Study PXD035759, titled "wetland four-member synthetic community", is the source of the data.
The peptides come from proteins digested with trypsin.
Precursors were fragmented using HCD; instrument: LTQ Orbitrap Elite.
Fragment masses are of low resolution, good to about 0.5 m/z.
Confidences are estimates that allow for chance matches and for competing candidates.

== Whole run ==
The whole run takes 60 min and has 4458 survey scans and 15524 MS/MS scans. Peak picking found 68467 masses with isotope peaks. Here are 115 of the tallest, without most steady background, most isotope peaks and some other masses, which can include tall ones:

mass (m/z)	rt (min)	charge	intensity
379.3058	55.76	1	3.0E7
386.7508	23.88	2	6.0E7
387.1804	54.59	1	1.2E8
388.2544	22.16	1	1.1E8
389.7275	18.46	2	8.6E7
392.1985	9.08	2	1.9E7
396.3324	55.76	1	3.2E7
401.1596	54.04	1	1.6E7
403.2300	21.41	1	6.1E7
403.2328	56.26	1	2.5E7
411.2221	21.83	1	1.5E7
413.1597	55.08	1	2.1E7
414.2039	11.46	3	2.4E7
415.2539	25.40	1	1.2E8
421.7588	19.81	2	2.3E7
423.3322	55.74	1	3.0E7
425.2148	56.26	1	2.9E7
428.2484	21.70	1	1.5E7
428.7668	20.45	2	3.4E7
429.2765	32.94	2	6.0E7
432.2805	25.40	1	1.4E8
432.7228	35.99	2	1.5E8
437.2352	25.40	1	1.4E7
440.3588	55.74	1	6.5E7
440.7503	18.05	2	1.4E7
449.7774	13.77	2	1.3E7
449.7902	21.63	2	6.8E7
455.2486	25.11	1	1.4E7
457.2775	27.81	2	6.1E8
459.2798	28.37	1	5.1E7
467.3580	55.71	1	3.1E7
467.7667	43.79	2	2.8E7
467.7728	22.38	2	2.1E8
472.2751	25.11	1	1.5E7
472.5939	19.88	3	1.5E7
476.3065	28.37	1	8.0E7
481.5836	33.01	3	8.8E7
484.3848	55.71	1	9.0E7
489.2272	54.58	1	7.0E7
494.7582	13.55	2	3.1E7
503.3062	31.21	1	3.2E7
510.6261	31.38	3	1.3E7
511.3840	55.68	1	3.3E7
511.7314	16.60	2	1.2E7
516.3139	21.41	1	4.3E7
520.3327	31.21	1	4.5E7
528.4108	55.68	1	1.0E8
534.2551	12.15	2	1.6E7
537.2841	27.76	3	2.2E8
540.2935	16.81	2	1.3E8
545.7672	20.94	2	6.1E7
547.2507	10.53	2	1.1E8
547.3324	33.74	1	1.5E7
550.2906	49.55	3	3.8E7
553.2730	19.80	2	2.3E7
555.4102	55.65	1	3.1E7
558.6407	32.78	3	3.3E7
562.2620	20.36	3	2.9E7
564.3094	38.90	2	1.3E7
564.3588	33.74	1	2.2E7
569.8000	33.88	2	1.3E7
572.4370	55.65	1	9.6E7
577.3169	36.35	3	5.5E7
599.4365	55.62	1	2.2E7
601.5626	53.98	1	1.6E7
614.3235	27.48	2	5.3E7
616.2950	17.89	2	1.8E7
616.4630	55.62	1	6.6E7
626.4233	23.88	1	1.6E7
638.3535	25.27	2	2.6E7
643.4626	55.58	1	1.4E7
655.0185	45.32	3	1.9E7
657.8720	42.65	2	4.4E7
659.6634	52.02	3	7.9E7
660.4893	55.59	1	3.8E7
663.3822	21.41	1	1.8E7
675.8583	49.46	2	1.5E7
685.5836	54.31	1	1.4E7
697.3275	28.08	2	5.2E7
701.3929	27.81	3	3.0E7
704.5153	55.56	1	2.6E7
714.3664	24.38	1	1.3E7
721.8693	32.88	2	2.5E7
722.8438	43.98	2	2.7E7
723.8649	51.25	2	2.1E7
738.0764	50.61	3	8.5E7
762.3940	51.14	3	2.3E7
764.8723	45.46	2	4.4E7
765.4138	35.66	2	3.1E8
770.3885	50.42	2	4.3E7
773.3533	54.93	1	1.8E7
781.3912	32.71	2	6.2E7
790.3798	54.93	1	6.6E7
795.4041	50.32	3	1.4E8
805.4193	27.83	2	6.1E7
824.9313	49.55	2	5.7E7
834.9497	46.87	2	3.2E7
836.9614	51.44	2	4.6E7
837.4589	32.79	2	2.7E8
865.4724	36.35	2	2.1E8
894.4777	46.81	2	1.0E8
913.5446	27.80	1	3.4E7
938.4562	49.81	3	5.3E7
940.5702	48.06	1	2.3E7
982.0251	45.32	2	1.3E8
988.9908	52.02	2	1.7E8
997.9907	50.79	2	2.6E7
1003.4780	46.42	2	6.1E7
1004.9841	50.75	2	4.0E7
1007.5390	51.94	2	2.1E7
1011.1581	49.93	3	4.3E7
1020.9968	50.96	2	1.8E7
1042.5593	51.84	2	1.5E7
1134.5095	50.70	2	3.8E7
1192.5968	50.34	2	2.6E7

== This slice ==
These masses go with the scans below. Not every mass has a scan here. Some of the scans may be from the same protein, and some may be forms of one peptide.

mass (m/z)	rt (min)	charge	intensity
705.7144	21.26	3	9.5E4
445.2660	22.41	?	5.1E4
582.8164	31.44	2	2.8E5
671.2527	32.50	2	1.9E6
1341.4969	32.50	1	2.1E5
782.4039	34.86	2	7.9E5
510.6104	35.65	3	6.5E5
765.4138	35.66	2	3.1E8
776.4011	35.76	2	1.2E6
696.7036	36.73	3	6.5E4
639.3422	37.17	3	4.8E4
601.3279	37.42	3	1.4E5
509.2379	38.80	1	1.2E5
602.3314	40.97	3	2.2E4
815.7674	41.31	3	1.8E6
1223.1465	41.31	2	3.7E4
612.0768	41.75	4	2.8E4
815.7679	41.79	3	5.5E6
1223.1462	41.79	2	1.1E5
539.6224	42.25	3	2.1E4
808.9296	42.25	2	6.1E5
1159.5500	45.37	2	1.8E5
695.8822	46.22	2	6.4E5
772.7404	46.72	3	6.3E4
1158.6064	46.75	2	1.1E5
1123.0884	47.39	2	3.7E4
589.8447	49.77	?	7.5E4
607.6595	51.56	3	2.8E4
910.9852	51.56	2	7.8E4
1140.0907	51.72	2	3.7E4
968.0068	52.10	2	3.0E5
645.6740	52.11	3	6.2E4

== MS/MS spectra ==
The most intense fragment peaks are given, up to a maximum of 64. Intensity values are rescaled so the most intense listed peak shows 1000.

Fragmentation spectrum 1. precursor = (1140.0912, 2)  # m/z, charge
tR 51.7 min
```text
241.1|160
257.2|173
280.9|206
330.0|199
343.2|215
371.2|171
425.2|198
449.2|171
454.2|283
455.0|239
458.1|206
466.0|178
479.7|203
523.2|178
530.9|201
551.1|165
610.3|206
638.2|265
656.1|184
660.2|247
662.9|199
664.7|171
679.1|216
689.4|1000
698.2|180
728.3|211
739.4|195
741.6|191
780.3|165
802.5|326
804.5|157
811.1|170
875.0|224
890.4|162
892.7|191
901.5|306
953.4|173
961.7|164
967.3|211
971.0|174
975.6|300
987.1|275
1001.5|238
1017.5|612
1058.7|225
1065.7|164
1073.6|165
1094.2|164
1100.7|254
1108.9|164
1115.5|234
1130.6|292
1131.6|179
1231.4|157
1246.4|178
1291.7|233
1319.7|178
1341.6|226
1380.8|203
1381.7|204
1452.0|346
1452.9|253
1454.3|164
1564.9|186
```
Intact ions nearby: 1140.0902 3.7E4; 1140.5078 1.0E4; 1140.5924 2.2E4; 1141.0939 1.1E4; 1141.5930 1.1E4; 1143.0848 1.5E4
Labelled peaks: {"689.4": "y6", "802.5": "y7", "1017.5": "y9", "1130.6": "y10", "1131.6": "y10 13C", "1380.8": "y12", "1381.7": "y12 13C", "1452.0": "y13", "1452.9": "y13 13C", "1564.9": "y14"}
Putative IDs:
* GTNEVTLLASYLNTLPENTTK (confidence 0.90)
From: Cellulosome anchoring protein cohesin region (Ccel_0728, B8I7V0)

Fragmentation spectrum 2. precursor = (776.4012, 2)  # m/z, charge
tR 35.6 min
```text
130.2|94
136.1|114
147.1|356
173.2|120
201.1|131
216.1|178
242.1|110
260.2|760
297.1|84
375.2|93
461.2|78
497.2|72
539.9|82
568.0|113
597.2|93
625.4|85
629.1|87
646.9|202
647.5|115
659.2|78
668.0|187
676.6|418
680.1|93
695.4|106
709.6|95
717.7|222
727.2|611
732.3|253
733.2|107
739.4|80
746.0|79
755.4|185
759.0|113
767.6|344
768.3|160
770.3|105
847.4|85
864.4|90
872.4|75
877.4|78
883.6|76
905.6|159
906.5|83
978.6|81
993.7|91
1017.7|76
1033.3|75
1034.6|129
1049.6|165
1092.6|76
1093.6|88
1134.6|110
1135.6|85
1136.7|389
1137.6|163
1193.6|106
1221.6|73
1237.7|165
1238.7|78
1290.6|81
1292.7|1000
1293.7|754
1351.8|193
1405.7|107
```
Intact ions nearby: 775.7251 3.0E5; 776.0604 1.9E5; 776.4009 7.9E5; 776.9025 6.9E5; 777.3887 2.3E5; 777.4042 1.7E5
Labelled peaks: none made
Putative IDs: unidentified

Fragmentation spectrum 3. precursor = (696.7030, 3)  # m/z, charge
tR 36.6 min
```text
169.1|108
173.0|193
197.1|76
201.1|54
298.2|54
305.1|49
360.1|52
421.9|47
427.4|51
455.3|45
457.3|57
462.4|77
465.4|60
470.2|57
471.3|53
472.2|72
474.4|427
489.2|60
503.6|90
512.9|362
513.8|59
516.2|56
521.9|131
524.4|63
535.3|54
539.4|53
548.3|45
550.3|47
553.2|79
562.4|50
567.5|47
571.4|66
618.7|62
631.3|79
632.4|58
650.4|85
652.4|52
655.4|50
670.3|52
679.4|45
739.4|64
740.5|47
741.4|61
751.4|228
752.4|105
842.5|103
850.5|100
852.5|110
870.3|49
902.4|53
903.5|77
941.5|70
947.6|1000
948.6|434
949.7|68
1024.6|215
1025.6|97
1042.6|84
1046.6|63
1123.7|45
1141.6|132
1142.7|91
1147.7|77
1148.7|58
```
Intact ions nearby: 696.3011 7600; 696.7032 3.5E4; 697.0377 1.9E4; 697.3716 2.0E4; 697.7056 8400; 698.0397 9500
Labelled peaks: {"173.0": "b2", "421.9": "b9 2+", "455.3": "b5-NH3", "474.4": "y9 2+", "512.9": "b11-H2O 2+", "521.9": "b11 2+", "571.4": "b12 2+", "650.4": "y6", "741.4": "b8", "751.4": "y7", "752.4": "y7 13C", "842.5": "b9", "850.5": "y8", "941.5": "b10", "947.6": "y9", "948.6": "y9 13C", "1024.6": "b11-H2O", "1025.6": "b11-H2O 13C", "1042.6": "b11", "1046.6": "y10", "1141.6": "b12", "1142.7": "b12 13C", "1147.7": "y11", "1148.7": "y11 13C"}
Putative IDs:
* TANGKPGDTVTVPVTFADVAK (confidence 0.99)
From: Cellulosome anchoring protein cohesin region (Ccel_0728, B8I7V0)

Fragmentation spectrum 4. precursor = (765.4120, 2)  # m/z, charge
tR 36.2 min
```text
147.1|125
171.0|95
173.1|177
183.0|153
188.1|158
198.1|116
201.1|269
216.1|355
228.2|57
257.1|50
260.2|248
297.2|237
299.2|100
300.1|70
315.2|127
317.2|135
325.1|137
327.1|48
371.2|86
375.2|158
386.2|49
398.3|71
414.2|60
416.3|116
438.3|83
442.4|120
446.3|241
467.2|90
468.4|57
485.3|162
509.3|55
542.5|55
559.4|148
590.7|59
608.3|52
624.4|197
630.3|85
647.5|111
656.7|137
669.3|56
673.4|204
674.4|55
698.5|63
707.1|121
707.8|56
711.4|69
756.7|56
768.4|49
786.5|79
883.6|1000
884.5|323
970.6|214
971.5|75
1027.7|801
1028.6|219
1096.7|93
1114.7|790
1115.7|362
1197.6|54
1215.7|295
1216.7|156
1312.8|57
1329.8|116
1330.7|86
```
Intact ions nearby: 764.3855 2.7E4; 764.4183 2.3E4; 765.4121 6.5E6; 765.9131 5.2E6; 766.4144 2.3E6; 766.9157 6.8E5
Labelled peaks: {"147.1": "y1", "173.1": "a2", "183.0": "b2-H2O", "201.1": "b2", "260.2": "y2", "297.2": "b3-H2O", "315.2": "b3", "375.2": "y3", "398.3": "b4-H2O", "416.3": "b4", "442.4": "y8 2+", "446.3": "y4", "485.3": "b5-H2O", "559.4": "y5", "608.3": "y12 2+", "630.3": "b7-NH3", "647.5": "b7", "673.4": "y6", "674.4": "y6 13C", "707.1": "y14-H2O 2+", "768.4": "y7-H2O", "786.5": "y7", "883.6": "y8", "884.5": "y8 13C", "970.6": "y9", "971.5": "b10", "1027.7": "y10", "1028.6": "y10 13C", "1096.7": "y11-H2O", "1114.7": "y11", "1115.7": "y11 13C", "1197.6": "y12-H2O", "1215.7": "y12", "1216.7": "y12 13C", "1312.8": "y13-NH3", "1329.8": "y13", "1330.7": "y13 13C"}
Putative IDs:
* VTNTSGSPINLADLK (confidence 0.99)
From: Cellulosome anchoring protein cohesin region (Ccel_0728, B8I7V0)

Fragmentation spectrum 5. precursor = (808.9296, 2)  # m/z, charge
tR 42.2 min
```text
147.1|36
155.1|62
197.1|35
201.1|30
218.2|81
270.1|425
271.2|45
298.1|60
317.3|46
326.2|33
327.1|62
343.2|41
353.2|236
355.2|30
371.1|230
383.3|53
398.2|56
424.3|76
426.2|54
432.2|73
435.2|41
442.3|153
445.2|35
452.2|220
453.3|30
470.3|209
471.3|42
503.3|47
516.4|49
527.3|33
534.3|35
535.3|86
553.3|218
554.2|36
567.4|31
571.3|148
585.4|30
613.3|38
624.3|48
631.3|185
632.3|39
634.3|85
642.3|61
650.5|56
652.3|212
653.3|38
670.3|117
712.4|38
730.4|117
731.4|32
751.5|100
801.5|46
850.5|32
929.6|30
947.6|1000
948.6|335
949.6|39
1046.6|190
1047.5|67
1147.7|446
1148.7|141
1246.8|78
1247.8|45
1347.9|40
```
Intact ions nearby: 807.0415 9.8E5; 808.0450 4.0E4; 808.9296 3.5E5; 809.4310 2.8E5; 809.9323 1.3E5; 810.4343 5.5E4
Against scan 3, this peptide measures about 471.24 Da lighter. Shared peaks include scan 3's y6, y7, y8, y9, y10 and y11. Shifted by that mass: that scan's b8 to 270.1 (b3 here), b9 to 371.1 (b4 here), b10 to 470.3 (b5 here), b11 to 571.3 (b6 here), b12 to 670.3 (b7 here).
Labelled peaks: {"147.1": "y1", "155.1": "b2", "201.1": "y2-NH3", "218.2": "y2", "270.1": "b3", "317.3": "y3", "343.2": "a4", "353.2": "b4-H2O", "371.1": "b4", "432.2": "y4", "442.3": "a5", "452.2": "b5-H2O", "453.3": "b5-H2O 13C", "470.3": "b5", "471.3": "b5 13C", "503.3": "y5", "553.3": "b6-H2O", "571.3": "b6", "642.3": "a7", "650.5": "y6", "652.3": "b7-H2O", "670.3": "b7", "751.5": "y7", "850.5": "y8", "929.6": "y9-H2O", "947.6": "y9", "948.6": "y9 13C", "1046.6": "y10", "1047.5": "y10 13C", "1147.7": "y11", "1148.7": "y11 13C", "1246.8": "y12", "1247.8": "y12 13C", "1347.9": "y13"}
Putative IDs:
* PGDTVTVPVTFADVAK (confidence 0.99)
From: Cellulosome anchoring protein cohesin region (Ccel_0728, B8I7V0)

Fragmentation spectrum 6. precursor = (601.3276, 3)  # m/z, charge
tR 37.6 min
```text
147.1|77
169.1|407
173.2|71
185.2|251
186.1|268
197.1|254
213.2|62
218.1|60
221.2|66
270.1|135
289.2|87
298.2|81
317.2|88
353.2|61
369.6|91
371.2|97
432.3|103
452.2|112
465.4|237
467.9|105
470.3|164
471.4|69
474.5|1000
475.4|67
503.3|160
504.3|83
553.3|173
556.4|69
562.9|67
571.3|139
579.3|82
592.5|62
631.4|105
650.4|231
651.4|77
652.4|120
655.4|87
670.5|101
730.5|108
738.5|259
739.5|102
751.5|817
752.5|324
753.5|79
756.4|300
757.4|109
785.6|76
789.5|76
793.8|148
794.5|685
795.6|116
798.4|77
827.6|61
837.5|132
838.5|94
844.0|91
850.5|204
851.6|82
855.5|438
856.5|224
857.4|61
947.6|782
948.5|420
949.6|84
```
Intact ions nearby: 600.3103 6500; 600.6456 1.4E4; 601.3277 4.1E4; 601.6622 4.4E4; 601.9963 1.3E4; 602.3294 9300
Against scan 5, this peptide measures about 185.12 Da heavier. The peaks in common include that scan's y2, y3, y4, y5, y6, y7, y8 and y9. Shifted by that mass: scan 5's b4 to 556.4 (b6 here), b5 to 655.4 (b7 here), b6 to 756.4 (b8 here), b7 to 855.5 (b9 here).
Labelled peaks: {"147.1": "y1", "186.1": "b2", "218.1": "y2", "317.2": "y3", "432.3": "y4", "465.4": "y9-H2O 2+", "467.9": "b10-H2O 2+", "474.5": "y9 2+", "503.3": "y5", "556.4": "b6", "650.4": "y6", "651.4": "y6 13C", "655.4": "b7", "738.5": "b8-H2O", "739.5": "b8-H2O 13C", "751.5": "y7", "752.5": "y7 13C", "756.4": "b8", "757.4": "b8 13C", "837.5": "b9-H2O", "850.5": "y8", "851.6": "y8 13C", "855.5": "b9", "856.5": "b9 13C", "947.6": "y9", "948.5": "y9 13C"}
Putative IDs:
* GKPGDTVTVPVTFADVAK (confidence 0.99)
From: Cellulosome anchoring protein cohesin region (Ccel_0728, B8I7V0)

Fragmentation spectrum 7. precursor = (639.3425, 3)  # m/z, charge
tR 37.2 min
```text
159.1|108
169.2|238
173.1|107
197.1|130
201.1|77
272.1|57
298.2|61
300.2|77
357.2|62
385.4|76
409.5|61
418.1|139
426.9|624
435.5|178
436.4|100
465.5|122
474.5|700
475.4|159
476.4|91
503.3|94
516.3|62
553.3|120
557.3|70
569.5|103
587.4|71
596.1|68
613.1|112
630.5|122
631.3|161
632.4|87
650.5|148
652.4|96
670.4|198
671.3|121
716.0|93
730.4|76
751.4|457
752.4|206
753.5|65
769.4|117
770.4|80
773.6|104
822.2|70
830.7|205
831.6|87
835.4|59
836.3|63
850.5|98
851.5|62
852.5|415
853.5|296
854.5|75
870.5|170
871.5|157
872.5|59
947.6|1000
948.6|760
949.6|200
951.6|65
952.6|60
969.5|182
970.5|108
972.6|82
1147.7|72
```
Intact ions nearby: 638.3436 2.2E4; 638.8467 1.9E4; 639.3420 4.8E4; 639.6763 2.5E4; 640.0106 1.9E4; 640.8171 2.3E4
Against scan 6, this peptide measures about 114.04 Da heavier. The peaks in common include that scan's y5, y6, y7, y8, y9 and y9 2+. Moved by the same mass: scan 6's b2 to 300.2 (b3 here), b6 to 670.4 (b7 here), b7 to 769.4 (b8 here), b8 to 870.5 (b9 here), b9 to 969.5 (b10 here).
Labelled peaks: {"159.1": "y3 2+", "201.1": "y2-NH3", "272.1": "a3", "300.2": "b3", "385.4": "b8 2+", "426.9": "b9-H2O 2+", "465.5": "y9-H2O 2+", "474.5": "y9 2+", "503.3": "y5", "650.5": "y6", "652.4": "b7-H2O", "670.4": "b7", "751.4": "y7", "769.4": "b8", "850.5": "y8", "851.5": "y8 13C", "852.5": "b9-H2O", "870.5": "b9", "947.6": "y9", "948.6": "y9 13C", "951.6": "b10-H2O", "969.5": "b10", "970.5": "b10 13C"}
Putative IDs:
* NGKPGDTVTVPVTFADVAK (confidence 0.99)
From: Cellulosome anchoring protein cohesin region (Ccel_0728, B8I7V0)

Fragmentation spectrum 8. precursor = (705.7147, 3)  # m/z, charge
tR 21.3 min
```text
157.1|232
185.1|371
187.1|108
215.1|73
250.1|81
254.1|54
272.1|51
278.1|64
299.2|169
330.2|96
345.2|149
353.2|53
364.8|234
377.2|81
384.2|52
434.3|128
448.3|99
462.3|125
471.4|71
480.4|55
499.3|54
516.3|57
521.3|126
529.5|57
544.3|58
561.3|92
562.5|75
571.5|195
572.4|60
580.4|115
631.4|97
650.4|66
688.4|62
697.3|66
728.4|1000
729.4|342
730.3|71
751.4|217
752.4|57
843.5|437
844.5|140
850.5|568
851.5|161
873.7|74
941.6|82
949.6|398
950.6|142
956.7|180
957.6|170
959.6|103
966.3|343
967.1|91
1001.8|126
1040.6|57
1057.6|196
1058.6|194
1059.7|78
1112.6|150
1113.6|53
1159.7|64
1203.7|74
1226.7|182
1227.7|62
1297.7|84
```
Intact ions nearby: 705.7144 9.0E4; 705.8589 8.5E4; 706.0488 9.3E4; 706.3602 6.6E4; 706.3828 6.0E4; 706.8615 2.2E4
Labelled peaks: {"157.1": "a2", "185.1": "b2", "254.1": "b3-H2O", "272.1": "b3", "345.2": "y3", "353.2": "b4-H2O", "364.8": "y7 2+", "471.4": "b10-H2O 2+", "480.4": "b10 2+", "529.5": "y10 2+", "571.5": "b12-H2O 2+", "580.4": "b12 2+", "631.4": "y6", "728.4": "y7", "729.4": "y7 13C", "843.5": "y8", "844.5": "y8 13C", "941.6": "b10-H2O", "956.7": "y9", "959.6": "b10", "966.3": "y19 2+", "1001.8": "y20 2+", "1057.6": "y10", "1159.7": "b12", "1226.7": "y12-NH3", "1227.7": "y12-NH3 13C"}
Putative IDs:
* IASVTKTNGSVTIDPGTQPTK (confidence 0.99)
From: Cellulosome anchoring protein cohesin region (Ccel_0728, B8I7V0)

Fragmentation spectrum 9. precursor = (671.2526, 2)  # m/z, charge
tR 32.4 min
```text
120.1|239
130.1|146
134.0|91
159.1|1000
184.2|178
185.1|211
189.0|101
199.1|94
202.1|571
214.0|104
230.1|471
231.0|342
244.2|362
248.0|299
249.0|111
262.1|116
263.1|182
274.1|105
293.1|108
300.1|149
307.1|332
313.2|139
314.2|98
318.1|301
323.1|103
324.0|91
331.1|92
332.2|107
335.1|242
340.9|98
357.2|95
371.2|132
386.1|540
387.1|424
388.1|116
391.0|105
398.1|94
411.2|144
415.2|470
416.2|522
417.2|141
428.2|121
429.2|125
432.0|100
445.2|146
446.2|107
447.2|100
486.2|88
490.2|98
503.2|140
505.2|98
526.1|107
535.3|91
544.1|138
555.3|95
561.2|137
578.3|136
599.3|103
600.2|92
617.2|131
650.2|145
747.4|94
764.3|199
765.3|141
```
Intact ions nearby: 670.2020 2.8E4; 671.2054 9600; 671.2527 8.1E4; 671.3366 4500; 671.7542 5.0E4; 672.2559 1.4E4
Labelled peaks: {"120.1": "Imm-F", "134.0": "y1", "159.1": "Imm-W", "202.1": "a2", "230.1": "b2", "248.0": "y2", "318.1": "y3-NH3", "335.1": "y3", "398.1": "b3-H2O", "416.2": "b3", "417.2": "b3 13C", "445.2": "y4-H2O", "486.2": "b4-NH3", "503.2": "b4", "561.2": "y5-NH3", "578.3": "y5", "599.3": "b5-H2O", "617.2": "b5", "764.3": "b6"}
Putative IDs:
* NDWSNFDQSND (confidence 0.99)
From: Cellulosome anchoring protein cohesin region (Ccel_0728, B8I7V0)

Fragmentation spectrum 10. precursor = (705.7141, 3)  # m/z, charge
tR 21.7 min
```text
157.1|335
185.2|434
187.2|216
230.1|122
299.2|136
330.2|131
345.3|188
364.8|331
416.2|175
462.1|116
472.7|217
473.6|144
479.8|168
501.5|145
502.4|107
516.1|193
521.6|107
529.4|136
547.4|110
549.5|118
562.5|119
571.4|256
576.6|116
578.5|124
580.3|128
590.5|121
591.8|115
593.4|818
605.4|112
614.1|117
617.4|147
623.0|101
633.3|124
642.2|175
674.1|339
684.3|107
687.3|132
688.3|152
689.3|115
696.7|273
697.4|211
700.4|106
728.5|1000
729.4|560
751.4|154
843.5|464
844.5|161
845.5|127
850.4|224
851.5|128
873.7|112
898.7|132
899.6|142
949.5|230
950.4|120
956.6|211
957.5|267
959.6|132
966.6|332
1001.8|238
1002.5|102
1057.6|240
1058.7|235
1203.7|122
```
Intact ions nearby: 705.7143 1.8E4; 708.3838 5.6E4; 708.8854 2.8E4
The same precursor as scan 8 and at about the same time. Recurring here: that scan's y3, y7, y7 2+, y8, y9, y10, y10 2+ and y20 2+.
Labelled peaks: {"157.1": "a2", "185.2": "b2", "345.3": "y3", "364.8": "y7 2+", "529.4": "y10 2+", "571.4": "b12-H2O 2+", "580.3": "b12 2+", "728.5": "y7", "729.4": "y7 13C", "843.5": "y8", "844.5": "y8 13C", "956.6": "y9", "959.6": "b10", "1001.8": "y20 2+", "1057.6": "y10"}
Putative IDs:
* IASVTKTNGSVTIDPGTQPTK (confidence 0.99)
From: Cellulosome anchoring protein cohesin region (Ccel_0728, B8I7V0)

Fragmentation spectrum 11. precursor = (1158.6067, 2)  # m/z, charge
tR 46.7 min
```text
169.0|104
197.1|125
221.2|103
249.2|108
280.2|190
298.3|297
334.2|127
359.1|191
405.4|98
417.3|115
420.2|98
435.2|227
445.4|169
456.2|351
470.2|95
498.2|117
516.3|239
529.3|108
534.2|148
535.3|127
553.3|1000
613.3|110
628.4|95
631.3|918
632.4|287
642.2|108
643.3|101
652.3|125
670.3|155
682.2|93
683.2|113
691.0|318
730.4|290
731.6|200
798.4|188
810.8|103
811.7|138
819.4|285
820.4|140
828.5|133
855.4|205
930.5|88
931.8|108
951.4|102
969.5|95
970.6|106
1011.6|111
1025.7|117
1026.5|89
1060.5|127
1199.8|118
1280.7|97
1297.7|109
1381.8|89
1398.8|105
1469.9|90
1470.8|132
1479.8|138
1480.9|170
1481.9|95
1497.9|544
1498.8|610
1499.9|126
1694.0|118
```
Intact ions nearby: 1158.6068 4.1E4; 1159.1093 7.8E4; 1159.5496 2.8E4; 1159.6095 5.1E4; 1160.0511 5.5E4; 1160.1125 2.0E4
Labelled peaks: {"529.3": "b6", "682.2": "b8-H2O", "683.2": "b8-NH3", "691.0": "b15-H2O 2+", "819.4": "y8", "820.4": "y8 13C", "828.5": "b9", "1280.7": "b14-NH3", "1297.7": "b14", "1381.8": "b15-NH3", "1398.8": "b15", "1469.9": "a16", "1470.8": "y15-H2O", "1479.8": "b16-H2O", "1480.9": "b16-NH3", "1481.9": "b16-NH3 13C", "1497.9": "b16", "1498.8": "b16 13C", "1694.0": "b18"}
Putative IDs:
* VTVGTANGKPGDTVTVPVTFADVA (confidence 0.90)
From: Cellulosome anchoring protein cohesin region (Ccel_0728, B8I7V0)

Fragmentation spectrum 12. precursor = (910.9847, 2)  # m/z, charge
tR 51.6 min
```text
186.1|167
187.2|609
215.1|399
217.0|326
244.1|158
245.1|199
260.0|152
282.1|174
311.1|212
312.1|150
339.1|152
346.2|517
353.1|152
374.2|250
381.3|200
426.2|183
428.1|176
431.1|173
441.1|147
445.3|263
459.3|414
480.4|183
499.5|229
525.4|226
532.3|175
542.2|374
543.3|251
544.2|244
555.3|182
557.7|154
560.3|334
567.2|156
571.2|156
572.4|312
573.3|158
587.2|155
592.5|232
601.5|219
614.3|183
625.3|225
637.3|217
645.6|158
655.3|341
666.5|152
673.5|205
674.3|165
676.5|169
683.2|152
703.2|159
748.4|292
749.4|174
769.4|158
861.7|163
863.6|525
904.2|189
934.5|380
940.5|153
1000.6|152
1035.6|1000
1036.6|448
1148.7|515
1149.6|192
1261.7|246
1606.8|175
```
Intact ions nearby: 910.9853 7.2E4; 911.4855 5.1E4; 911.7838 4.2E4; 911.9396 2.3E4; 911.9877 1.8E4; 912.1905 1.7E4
Labelled peaks: {"187.2": "a2", "215.1": "b2", "260.0": "y2", "374.2": "y3", "431.1": "b4", "445.3": "y4", "532.3": "a5", "542.2": "b5-H2O", "560.3": "b5", "592.5": "y5", "655.3": "b6-H2O", "673.5": "b6 or y6-H2O", "748.4": "y7", "749.4": "y7 13C", "863.6": "y8", "934.5": "y9", "940.5": "b9-H2O", "1035.6": "y10", "1036.6": "y10 13C", "1148.7": "y11", "1149.6": "y11 13C", "1261.7": "y12", "1606.8": "y15"}
Putative IDs:
* TITDELITADGVFANIK (confidence 0.99)
From: Cellulosome anchoring protein cohesin region (Ccel_0728, B8I7V0)

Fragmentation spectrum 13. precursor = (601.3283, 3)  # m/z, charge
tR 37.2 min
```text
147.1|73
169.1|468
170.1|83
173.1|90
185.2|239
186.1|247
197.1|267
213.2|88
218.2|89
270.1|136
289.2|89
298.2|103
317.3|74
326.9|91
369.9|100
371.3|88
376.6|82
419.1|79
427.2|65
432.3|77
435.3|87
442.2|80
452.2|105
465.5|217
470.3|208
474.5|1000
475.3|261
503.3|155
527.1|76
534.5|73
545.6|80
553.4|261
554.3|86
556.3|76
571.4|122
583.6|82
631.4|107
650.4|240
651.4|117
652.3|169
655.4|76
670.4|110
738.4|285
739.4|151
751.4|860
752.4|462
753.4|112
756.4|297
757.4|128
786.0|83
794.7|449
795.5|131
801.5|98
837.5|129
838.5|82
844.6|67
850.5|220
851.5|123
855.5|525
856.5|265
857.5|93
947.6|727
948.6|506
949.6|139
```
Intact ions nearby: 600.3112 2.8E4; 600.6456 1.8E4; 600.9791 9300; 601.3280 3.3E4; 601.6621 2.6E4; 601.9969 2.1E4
The same precursor as scan 6 and at about the same time. Shared peaks include that scan's y3, y4, y5, y6, y7, y8, y9 and y9 2+.
Labelled peaks: {"147.1": "y1", "186.1": "b2", "218.2": "y2", "317.3": "y3", "427.2": "a5", "432.3": "y4", "474.5": "y9 2+", "503.3": "y5", "556.3": "b6", "650.4": "y6", "651.4": "y6 13C", "655.4": "b7", "738.4": "b8-H2O", "751.4": "y7", "752.4": "y7 13C", "756.4": "b8", "757.4": "b8 13C", "837.5": "b9-H2O", "838.5": "b9-H2O 13C", "850.5": "y8", "851.5": "y8 13C", "855.5": "b9", "856.5": "b9 13C", "947.6": "y9", "948.6": "y9 13C"}
Putative IDs:
* GKPGDTVTVPVTFADVAK (confidence 0.99)
From: Cellulosome anchoring protein cohesin region (Ccel_0728, B8I7V0)

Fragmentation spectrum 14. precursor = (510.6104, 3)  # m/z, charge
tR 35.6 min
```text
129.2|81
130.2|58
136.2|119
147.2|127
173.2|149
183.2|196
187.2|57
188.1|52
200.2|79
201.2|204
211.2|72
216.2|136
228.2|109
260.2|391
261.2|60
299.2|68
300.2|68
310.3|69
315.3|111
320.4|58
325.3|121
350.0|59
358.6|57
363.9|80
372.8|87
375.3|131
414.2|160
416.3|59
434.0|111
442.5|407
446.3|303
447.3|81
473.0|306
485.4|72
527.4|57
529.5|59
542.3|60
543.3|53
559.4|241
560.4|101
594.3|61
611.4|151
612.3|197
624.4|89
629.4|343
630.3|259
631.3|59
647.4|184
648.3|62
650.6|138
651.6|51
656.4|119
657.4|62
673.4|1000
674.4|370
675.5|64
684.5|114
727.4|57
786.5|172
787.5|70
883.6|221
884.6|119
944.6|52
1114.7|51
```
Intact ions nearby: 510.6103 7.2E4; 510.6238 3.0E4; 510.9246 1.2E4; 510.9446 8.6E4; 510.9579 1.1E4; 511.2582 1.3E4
The same neutral mass as scan 4, at another charge. Recurring here: scan 4's y3, y4, y5, y6, y7, y8, y8 2+ and y11.
Labelled peaks: {"129.2": "y1-H2O", "147.2": "y1", "173.2": "a2", "183.2": "b2-H2O", "201.2": "b2", "260.2": "y2", "315.3": "b3", "363.9": "b8-H2O 2+", "372.8": "b8 2+", "375.3": "y3", "416.3": "b4", "442.5": "y8 2+", "446.3": "y4", "447.3": "y4 13C", "485.4": "b5-H2O", "559.4": "y5", "629.4": "b7-H2O", "647.4": "b7", "648.3": "b7 13C", "656.4": "y6-NH3 or y13-H2O 2+", "673.4": "y6", "674.4": "y6 13C", "727.4": "b8-NH3", "786.5": "y7", "787.5": "y7 13C", "883.6": "y8", "884.6": "y8 13C", "1114.7": "y11"}
Putative IDs:
* VTNTSGSPINLADLK (confidence 0.99)
From: Cellulosome anchoring protein cohesin region (Ccel_0728, B8I7V0)

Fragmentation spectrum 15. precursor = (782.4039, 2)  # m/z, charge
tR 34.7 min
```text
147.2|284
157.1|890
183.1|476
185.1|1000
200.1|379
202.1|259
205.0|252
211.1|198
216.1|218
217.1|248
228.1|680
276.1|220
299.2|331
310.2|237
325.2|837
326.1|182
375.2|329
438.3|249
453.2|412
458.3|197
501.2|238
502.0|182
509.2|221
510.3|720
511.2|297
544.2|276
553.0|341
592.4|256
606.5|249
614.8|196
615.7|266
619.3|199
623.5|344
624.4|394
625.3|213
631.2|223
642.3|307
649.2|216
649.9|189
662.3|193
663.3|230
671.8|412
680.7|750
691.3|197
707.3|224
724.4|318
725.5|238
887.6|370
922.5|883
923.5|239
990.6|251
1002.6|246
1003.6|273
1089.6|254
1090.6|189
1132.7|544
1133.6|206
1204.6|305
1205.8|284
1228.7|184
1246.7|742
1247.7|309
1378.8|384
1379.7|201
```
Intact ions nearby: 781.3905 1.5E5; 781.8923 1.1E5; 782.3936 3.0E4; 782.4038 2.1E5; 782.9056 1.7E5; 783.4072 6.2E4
Labelled peaks: {"205.0": "y2", "276.1": "b2", "375.2": "b3", "458.3": "b4-H2O", "510.3": "b10 2+", "642.3": "y6", "663.3": "a6", "691.3": "b6", "922.5": "b9", "923.5": "b9 13C", "1132.7": "b11", "1133.6": "b11 13C", "1228.7": "b12-H2O", "1246.7": "b12", "1247.7": "b12 13C"}
Putative IDs:
* FKVTNTSGSPINLAD (confidence 0.99)
From: Cellulosome anchoring protein cohesin region (Ccel_0728, B8I7V0)

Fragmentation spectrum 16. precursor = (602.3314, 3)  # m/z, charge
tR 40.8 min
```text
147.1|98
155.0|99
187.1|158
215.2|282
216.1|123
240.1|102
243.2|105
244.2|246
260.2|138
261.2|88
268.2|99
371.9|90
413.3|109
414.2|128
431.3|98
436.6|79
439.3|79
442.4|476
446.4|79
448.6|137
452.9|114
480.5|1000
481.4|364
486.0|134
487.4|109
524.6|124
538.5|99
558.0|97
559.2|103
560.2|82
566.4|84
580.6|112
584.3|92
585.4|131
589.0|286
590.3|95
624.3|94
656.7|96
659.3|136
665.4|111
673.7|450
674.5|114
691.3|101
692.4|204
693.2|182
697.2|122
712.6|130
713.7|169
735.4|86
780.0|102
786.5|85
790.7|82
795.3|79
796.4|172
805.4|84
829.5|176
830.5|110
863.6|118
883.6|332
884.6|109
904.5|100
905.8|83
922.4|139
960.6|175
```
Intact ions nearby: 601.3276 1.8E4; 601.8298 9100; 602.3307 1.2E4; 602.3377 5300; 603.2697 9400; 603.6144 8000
Relative to scan 15, the neutral mass is about 241.18 Da heavier. Shared peaks include scan 15's b6 and b9. Shifted by that mass: scan 15's y2 to 446.4 (y4 here), y6 to 883.6 (y8 here).
Labelled peaks: {"147.1": "y1", "243.2": "y2-NH3", "260.2": "y2", "442.4": "y8 2+", "446.4": "y4", "486.0": "y9 2+", "558.0": "y11 2+ or b11-H2O 2+", "559.2": "y5", "665.4": "y13 2+", "673.7": "y6", "674.5": "y6 13C", "691.3": "b6", "786.5": "y7", "829.5": "y16 2+", "883.6": "y8", "884.6": "y8 13C", "922.4": "b9"}
Putative IDs:
* FKVTNTSGSPINLADLK (confidence 0.99)
From: Cellulosome anchoring protein cohesin region (Ccel_0728, B8I7V0)

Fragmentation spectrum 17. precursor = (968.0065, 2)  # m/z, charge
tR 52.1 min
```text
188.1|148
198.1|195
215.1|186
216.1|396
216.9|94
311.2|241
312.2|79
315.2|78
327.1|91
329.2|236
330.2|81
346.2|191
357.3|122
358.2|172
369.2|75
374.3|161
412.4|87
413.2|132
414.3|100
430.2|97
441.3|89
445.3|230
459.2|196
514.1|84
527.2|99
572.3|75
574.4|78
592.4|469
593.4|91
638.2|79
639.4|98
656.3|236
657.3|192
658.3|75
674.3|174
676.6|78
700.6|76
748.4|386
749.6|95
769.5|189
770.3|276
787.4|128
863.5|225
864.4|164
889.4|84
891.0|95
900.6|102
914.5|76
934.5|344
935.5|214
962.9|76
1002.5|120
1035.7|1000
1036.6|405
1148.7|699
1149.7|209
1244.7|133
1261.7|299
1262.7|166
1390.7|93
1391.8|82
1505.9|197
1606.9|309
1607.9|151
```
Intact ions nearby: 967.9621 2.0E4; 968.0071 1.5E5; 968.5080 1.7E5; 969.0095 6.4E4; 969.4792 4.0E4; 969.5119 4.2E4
Relative to scan 12, the neutral mass is about 114.04 Da heavier. The peaks in common include that scan's y5, y7, y8, y9, y10, y11, y12 and y15. Moved by the same mass: that scan's b2 to 329.2 (b3 here), b5 to 674.3 (b6 here).
Labelled peaks: {"188.1": "a2", "198.1": "b2-H2O", "216.1": "b2", "311.2": "b3-H2O", "329.2": "b3", "357.3": "y3-NH3", "374.3": "y3", "412.4": "b4-H2O", "413.2": "b4-NH3", "430.2": "b4", "445.3": "y4", "527.2": "b5-H2O", "574.4": "y5-H2O", "592.4": "y5", "593.4": "y5 13C", "656.3": "b6-H2O", "674.3": "b6", "748.4": "y7", "749.6": "y7 13C", "769.5": "b7-H2O", "770.3": "b7-NH3", "787.4": "b7", "863.5": "y8", "900.6": "b8", "934.5": "y9", "935.5": "y9 13C", "1035.7": "y10", "1036.6": "y10 13C", "1148.7": "y11", "1149.7": "y11 13C", "1244.7": "b12 or y12-NH3", "1261.7": "y12", "1262.7": "y12 13C", "1390.7": "y13", "1391.8": "y13 13C", "1505.9": "y14", "1606.9": "y15", "1607.9": "y15 13C"}
Putative IDs:
* NTITDELITADGVFANIK (confidence 0.99)
From: Cellulosome anchoring protein cohesin region (Ccel_0728, B8I7V0)

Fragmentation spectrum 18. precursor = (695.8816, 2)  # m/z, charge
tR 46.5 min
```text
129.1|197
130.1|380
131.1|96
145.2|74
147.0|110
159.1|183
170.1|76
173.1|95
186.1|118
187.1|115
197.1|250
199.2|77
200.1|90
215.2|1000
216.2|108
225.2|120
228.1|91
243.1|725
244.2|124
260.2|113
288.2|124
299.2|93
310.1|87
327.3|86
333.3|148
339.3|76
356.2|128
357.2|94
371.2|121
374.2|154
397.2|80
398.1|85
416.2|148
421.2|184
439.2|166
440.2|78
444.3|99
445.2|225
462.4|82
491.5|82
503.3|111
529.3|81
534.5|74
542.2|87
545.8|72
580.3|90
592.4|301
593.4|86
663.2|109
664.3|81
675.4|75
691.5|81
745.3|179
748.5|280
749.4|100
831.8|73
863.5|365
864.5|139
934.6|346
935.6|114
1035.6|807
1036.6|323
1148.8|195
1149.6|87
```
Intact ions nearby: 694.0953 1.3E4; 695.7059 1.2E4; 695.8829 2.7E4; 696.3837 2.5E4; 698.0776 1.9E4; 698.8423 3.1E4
Relative to scan 12, the neutral mass is about 430.21 Da lighter. The peaks in common include that scan's y3, y4, y5, y7, y8, y9, y10 and y11.
Labelled peaks: {"129.1": "y1-H2O", "130.1": "y1-NH3", "147.0": "y1", "215.2": "a2", "225.2": "b2-H2O", "243.1": "b2", "260.2": "y2", "339.3": "b3-NH3", "356.2": "b3", "374.2": "y3", "445.2": "y4", "592.4": "y5", "593.4": "y5 13C", "691.5": "y6", "748.5": "y7", "749.4": "y7 13C", "863.5": "y8", "864.5": "y8 13C", "934.6": "y9", "935.6": "y9 13C", "1035.6": "y10", "1036.6": "y10 13C", "1148.8": "y11", "1149.6": "y11 13C"}
Putative IDs:
* ELITADGVFANIK (confidence 0.99)
From: Cellulosome anchoring protein cohesin region (Ccel_0728, B8I7V0)

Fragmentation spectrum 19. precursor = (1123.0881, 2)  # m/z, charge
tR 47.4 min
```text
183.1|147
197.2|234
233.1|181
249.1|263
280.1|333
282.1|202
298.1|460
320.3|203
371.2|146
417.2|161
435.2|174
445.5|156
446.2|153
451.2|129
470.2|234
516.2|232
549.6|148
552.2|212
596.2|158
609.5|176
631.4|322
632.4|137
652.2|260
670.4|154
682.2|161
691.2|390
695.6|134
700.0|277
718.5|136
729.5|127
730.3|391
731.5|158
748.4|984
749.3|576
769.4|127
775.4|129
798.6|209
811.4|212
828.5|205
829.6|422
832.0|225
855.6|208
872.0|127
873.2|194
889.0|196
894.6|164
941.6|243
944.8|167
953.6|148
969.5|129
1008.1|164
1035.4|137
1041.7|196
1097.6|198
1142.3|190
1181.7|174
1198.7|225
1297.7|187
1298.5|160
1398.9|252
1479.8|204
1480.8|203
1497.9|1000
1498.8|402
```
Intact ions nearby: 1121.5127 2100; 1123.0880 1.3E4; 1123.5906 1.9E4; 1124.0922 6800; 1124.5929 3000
Compared with scan 11, this peptide measures about 71.04 Da lighter. The peaks in common include that scan's b9, b14, b15 and b16. Moved by the same mass: scan 11's y8 to 748.4 (y7 here).
Labelled peaks: {"183.1": "b2-H2O", "233.1": "y2", "282.1": "b3-H2O", "451.2": "y4", "552.2": "y5", "748.4": "y7", "749.3": "y7 13C", "811.4": "b9-NH3", "828.5": "b9", "829.6": "y8-H2O", "894.6": "y18 2+", "1097.6": "b12", "1181.7": "b13-NH3", "1198.7": "b13", "1297.7": "b14", "1298.5": "b14 13C", "1398.9": "b15", "1479.8": "b16-H2O", "1497.9": "b16", "1498.8": "b16 13C"}
Putative IDs:
* VTVGTANGKPGDTVTVPVTFADV (confidence 0.99)
From: Cellulosome anchoring protein cohesin region (Ccel_0728, B8I7V0)

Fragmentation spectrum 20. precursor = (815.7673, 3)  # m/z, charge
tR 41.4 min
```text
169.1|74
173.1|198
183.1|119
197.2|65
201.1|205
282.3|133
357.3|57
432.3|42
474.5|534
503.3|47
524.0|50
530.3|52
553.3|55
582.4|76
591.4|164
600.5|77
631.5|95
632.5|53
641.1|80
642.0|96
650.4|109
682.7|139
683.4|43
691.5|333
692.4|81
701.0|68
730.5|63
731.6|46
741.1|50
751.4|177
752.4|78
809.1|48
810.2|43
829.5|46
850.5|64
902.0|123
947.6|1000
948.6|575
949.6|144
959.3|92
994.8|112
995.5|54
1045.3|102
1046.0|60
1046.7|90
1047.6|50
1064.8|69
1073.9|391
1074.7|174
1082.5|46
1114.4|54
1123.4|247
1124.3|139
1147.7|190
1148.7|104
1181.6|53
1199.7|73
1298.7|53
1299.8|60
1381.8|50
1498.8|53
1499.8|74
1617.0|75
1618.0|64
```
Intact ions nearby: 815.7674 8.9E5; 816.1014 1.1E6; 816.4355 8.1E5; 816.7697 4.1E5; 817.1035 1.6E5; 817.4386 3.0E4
Relative to scan 3, this peptide measures about 357.19 Da heavier. Shared peaks include that scan's y6, y7, y8, y9, y9 2+, y10 and y11. Moved by the same mass, divided by the ion's charge: scan 3's b9 to 1199.7 (b13 here), b9 2+ to 600.5 (b13 2+ here), b10 to 1298.7 (b14 here), b12 to 1498.8 (b16 here).
Labelled peaks: {"173.1": "a2", "183.1": "b2-H2O", "201.1": "b2", "282.3": "b3-H2O", "357.3": "b4", "432.3": "y4", "474.5": "y9 2+", "503.3": "y5", "524.0": "y10 2+", "582.4": "y17 3+", "591.4": "b13-H2O 2+", "600.5": "b13 2+", "650.4": "y6", "683.4": "b8-H2O", "691.5": "b15-H2O 2+", "751.4": "y7", "752.4": "y7 13C", "809.1": "y16 2+", "829.5": "b9", "850.5": "y8", "902.0": "y18 2+", "947.6": "y9", "948.6": "y9 13C", "959.3": "y19 2+", "994.8": "y20 2+", "1045.3": "y21 2+", "1046.7": "y10", "1047.6": "y10 13C", "1073.9": "y22 2+", "1123.4": "y23 2+", "1147.7": "y11", "1148.7": "y11 13C", "1181.6": "b13-H2O", "1199.7": "b13", "1298.7": "b14", "1381.8": "b15-H2O", "1498.8": "b16", "1617.0": "y16", "1618.0": "y16 13C"}
Putative IDs:
* VTVGTAN(deam)GKPGDTVTVPVTFADVAK (confidence 0.85)
From: Cellulosome anchoring protein cohesin region (Ccel_0728, B8I7V0)

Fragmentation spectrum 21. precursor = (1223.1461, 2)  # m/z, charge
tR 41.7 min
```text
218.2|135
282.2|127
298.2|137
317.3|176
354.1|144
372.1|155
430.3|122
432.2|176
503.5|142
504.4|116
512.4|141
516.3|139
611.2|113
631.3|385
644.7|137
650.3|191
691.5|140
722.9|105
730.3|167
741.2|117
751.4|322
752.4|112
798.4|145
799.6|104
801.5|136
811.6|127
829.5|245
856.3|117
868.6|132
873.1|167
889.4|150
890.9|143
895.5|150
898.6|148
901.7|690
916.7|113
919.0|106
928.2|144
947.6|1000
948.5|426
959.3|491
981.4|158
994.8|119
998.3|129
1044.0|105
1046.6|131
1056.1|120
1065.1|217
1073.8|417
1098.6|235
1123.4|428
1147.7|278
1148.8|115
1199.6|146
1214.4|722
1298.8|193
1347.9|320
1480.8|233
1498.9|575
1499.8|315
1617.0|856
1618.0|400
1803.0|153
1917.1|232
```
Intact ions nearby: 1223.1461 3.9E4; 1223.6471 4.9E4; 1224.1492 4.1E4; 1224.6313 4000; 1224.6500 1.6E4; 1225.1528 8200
The same neutral mass as scan 20, at another charge and at about the same time. Shared peaks include that scan's y10, y11, y16, y18 2+, y19 2+, y20 2+, y22 2+ and y23 2+.
Labelled peaks: {"218.2": "y2", "282.2": "b3-H2O", "317.3": "y3", "430.3": "a5", "432.2": "y4", "503.5": "y5", "650.3": "y6", "751.4": "y7", "752.4": "y7 13C", "801.5": "a9", "811.6": "b9-H2O", "829.5": "b9", "873.1": "y17 2+", "898.6": "a10 or b19 2+", "901.7": "y18 2+", "947.6": "y9", "948.5": "y9 13C", "959.3": "y19 2+", "994.8": "y20 2+", "1046.6": "y10", "1073.8": "y22 2+", "1098.6": "b12", "1123.4": "y23 2+", "1147.7": "y11", "1148.8": "y11 13C", "1199.6": "b13", "1214.4": "p-H2O 2+", "1298.8": "b14", "1347.9": "y13", "1480.8": "b16-H2O", "1498.9": "b16", "1499.8": "b16 13C", "1617.0": "y16", "1618.0": "y16 13C", "1917.1": "y19"}
Putative IDs:
* VTVGTAN(deam)GKPGDTVTVPVTFADVAK (confidence 0.98)
From: Cellulosome anchoring protein cohesin region (Ccel_0728, B8I7V0)

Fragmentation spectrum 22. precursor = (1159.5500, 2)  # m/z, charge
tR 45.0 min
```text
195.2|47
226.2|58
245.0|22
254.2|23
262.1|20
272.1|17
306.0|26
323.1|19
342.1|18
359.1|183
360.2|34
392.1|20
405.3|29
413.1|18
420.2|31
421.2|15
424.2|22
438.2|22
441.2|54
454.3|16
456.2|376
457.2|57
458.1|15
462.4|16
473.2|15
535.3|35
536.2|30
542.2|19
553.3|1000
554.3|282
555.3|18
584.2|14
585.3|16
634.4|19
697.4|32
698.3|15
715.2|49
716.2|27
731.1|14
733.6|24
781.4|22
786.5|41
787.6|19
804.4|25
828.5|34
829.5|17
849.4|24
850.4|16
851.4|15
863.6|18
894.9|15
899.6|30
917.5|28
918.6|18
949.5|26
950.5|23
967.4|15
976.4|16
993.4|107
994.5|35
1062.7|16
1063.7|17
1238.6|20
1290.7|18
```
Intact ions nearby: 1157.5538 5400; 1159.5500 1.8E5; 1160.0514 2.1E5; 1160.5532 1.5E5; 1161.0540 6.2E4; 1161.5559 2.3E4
Labelled peaks: {"245.0": "y2-NH3", "254.2": "b3-H2O", "359.1": "y3", "360.2": "y3 13C", "438.2": "y4-H2O", "456.2": "y4", "457.2": "y4 13C", "535.3": "y5-H2O", "553.3": "y5", "554.3": "y5 13C", "733.6": "b8", "781.4": "y8", "828.5": "b9-H2O", "829.5": "b9-H2O 13C", "899.6": "b10-H2O", "917.5": "b10", "918.6": "b10 13C", "993.4": "y10", "994.5": "y10 13C", "1238.6": "y13"}
Putative IDs:
* ISAFVGGTLAYGSTPDGGNPPPQD (confidence 0.90)
From: Cellulosome anchoring protein cohesin region (Ccel_0728, B8I7V0)

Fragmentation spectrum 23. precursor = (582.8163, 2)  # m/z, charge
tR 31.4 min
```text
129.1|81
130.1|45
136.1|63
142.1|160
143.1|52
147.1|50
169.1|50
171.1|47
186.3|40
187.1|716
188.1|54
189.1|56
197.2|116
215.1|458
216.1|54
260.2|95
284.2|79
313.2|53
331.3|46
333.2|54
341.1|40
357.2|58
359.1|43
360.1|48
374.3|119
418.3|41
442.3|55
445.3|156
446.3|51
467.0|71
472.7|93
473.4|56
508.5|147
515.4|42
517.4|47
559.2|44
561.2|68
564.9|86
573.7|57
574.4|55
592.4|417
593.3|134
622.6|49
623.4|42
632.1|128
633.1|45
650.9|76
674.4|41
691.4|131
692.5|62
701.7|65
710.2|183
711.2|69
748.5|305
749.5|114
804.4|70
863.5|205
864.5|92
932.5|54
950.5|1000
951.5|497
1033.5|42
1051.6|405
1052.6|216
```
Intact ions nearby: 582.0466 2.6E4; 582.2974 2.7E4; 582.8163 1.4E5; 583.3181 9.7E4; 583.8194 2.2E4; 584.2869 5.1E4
Labelled peaks: {"129.1": "y1-H2O", "147.1": "y1", "187.1": "a2", "197.2": "b2-H2O", "215.1": "b2", "260.2": "y2", "284.2": "b3-H2O", "357.2": "y3-NH3", "374.3": "y3", "445.3": "y4", "592.4": "y5", "593.3": "y5 13C", "674.4": "y6-NH3", "691.4": "y6", "692.5": "y6 13C", "748.5": "y7", "749.5": "y7 13C", "863.5": "y8", "864.5": "y8 13C", "932.5": "y9-H2O", "950.5": "y9", "951.5": "y9 13C", "1033.5": "y10-H2O", "1051.6": "y10", "1052.6": "y10 13C"}
Putative IDs:
* ITSDGVFANIK (confidence 0.99)
From: Cellulosome anchoring protein cohesin region (Ccel_0728, B8I7V0)

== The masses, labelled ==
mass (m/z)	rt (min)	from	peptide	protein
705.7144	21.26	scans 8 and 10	IASVTKTNGSVTIDPGTQPTK	Cellulosome anchoring protein cohesin region (B8I7V0)
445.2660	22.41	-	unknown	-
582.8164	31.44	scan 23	ITSDGVFANIK	Cellulosome anchoring protein cohesin region (B8I7V0)
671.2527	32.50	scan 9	NDWSNFDQSND	Cellulosome anchoring protein cohesin region (B8I7V0)
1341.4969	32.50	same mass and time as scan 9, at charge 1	NDWSNFDQSND	Cellulosome anchoring protein cohesin region (B8I7V0)
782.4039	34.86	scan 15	FKVTNTSGSPINLAD	Cellulosome anchoring protein cohesin region (B8I7V0)
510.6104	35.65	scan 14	VTNTSGSPINLADLK	Cellulosome anchoring protein cohesin region (B8I7V0)
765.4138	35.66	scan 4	VTNTSGSPINLADLK	Cellulosome anchoring protein cohesin region (B8I7V0)
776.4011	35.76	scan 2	unknown	-
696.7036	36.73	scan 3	TANGKPGDTVTVPVTFADVAK	Cellulosome anchoring protein cohesin region (B8I7V0)
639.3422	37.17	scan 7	NGKPGDTVTVPVTFADVAK	Cellulosome anchoring protein cohesin region (B8I7V0)
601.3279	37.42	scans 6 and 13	GKPGDTVTVPVTFADVAK	Cellulosome anchoring protein cohesin region (B8I7V0)
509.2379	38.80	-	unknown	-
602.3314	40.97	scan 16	FKVTNTSGSPINLADLK	Cellulosome anchoring protein cohesin region (B8I7V0)
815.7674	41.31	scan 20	VTVGTAN(deam)GKPGDTVTVPVTFADVAK	Cellulosome anchoring protein cohesin region (B8I7V0)
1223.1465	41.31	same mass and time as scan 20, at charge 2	VTVGTAN(deam)GKPGDTVTVPVTFADVAK	Cellulosome anchoring protein cohesin region (B8I7V0)
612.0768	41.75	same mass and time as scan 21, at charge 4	VTVGTAN(deam)GKPGDTVTVPVTFADVAK	Cellulosome anchoring protein cohesin region (B8I7V0)
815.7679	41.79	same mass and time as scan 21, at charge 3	VTVGTAN(deam)GKPGDTVTVPVTFADVAK	Cellulosome anchoring protein cohesin region (B8I7V0)
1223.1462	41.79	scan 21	VTVGTAN(deam)GKPGDTVTVPVTFADVAK	Cellulosome anchoring protein cohesin region (B8I7V0)
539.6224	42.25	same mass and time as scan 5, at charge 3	PGDTVTVPVTFADVAK	Cellulosome anchoring protein cohesin region (B8I7V0)
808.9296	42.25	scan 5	PGDTVTVPVTFADVAK	Cellulosome anchoring protein cohesin region (B8I7V0)
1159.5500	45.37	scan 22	ISAFVGGTLAYGSTPDGGNPPPQD	Cellulosome anchoring protein cohesin region (B8I7V0)
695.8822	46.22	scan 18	ELITADGVFANIK	Cellulosome anchoring protein cohesin region (B8I7V0)
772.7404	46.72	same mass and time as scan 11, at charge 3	VTVGTANGKPGDTVTVPVTFADVA	Cellulosome anchoring protein cohesin region (B8I7V0)
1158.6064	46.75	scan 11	VTVGTANGKPGDTVTVPVTFADVA	Cellulosome anchoring protein cohesin region (B8I7V0)
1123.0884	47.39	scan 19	VTVGTANGKPGDTVTVPVTFADV	Cellulosome anchoring protein cohesin region (B8I7V0)
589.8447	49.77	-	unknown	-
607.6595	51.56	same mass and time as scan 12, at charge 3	TITDELITADGVFANIK	Cellulosome anchoring protein cohesin region (B8I7V0)
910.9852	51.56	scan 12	TITDELITADGVFANIK	Cellulosome anchoring protein cohesin region (B8I7V0)
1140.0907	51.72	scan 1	GTNEVTLLASYLNTLPENTTK	Cellulosome anchoring protein cohesin region (B8I7V0)
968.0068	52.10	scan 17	NTITDELITADGVFANIK	Cellulosome anchoring protein cohesin region (B8I7V0)
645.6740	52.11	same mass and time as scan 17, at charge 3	NTITDELITADGVFANIK	Cellulosome anchoring protein cohesin region (B8I7V0)

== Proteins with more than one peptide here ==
- Scans 1, 3, 4, 5, 6, 7, 8, 9, 10, 11, 12, 13, 14, 15, 16, 17, 18, 19, 20, 21, 22 and 23: 18 peptides of Cellulosome anchoring protein cohesin region (Ccel_0728, B8I7V0). These scans cover residues 53-69, 148-158, 173-196, 239-259, 290-314, 366-383, 413-433 and 520-530 of its 1546 residues.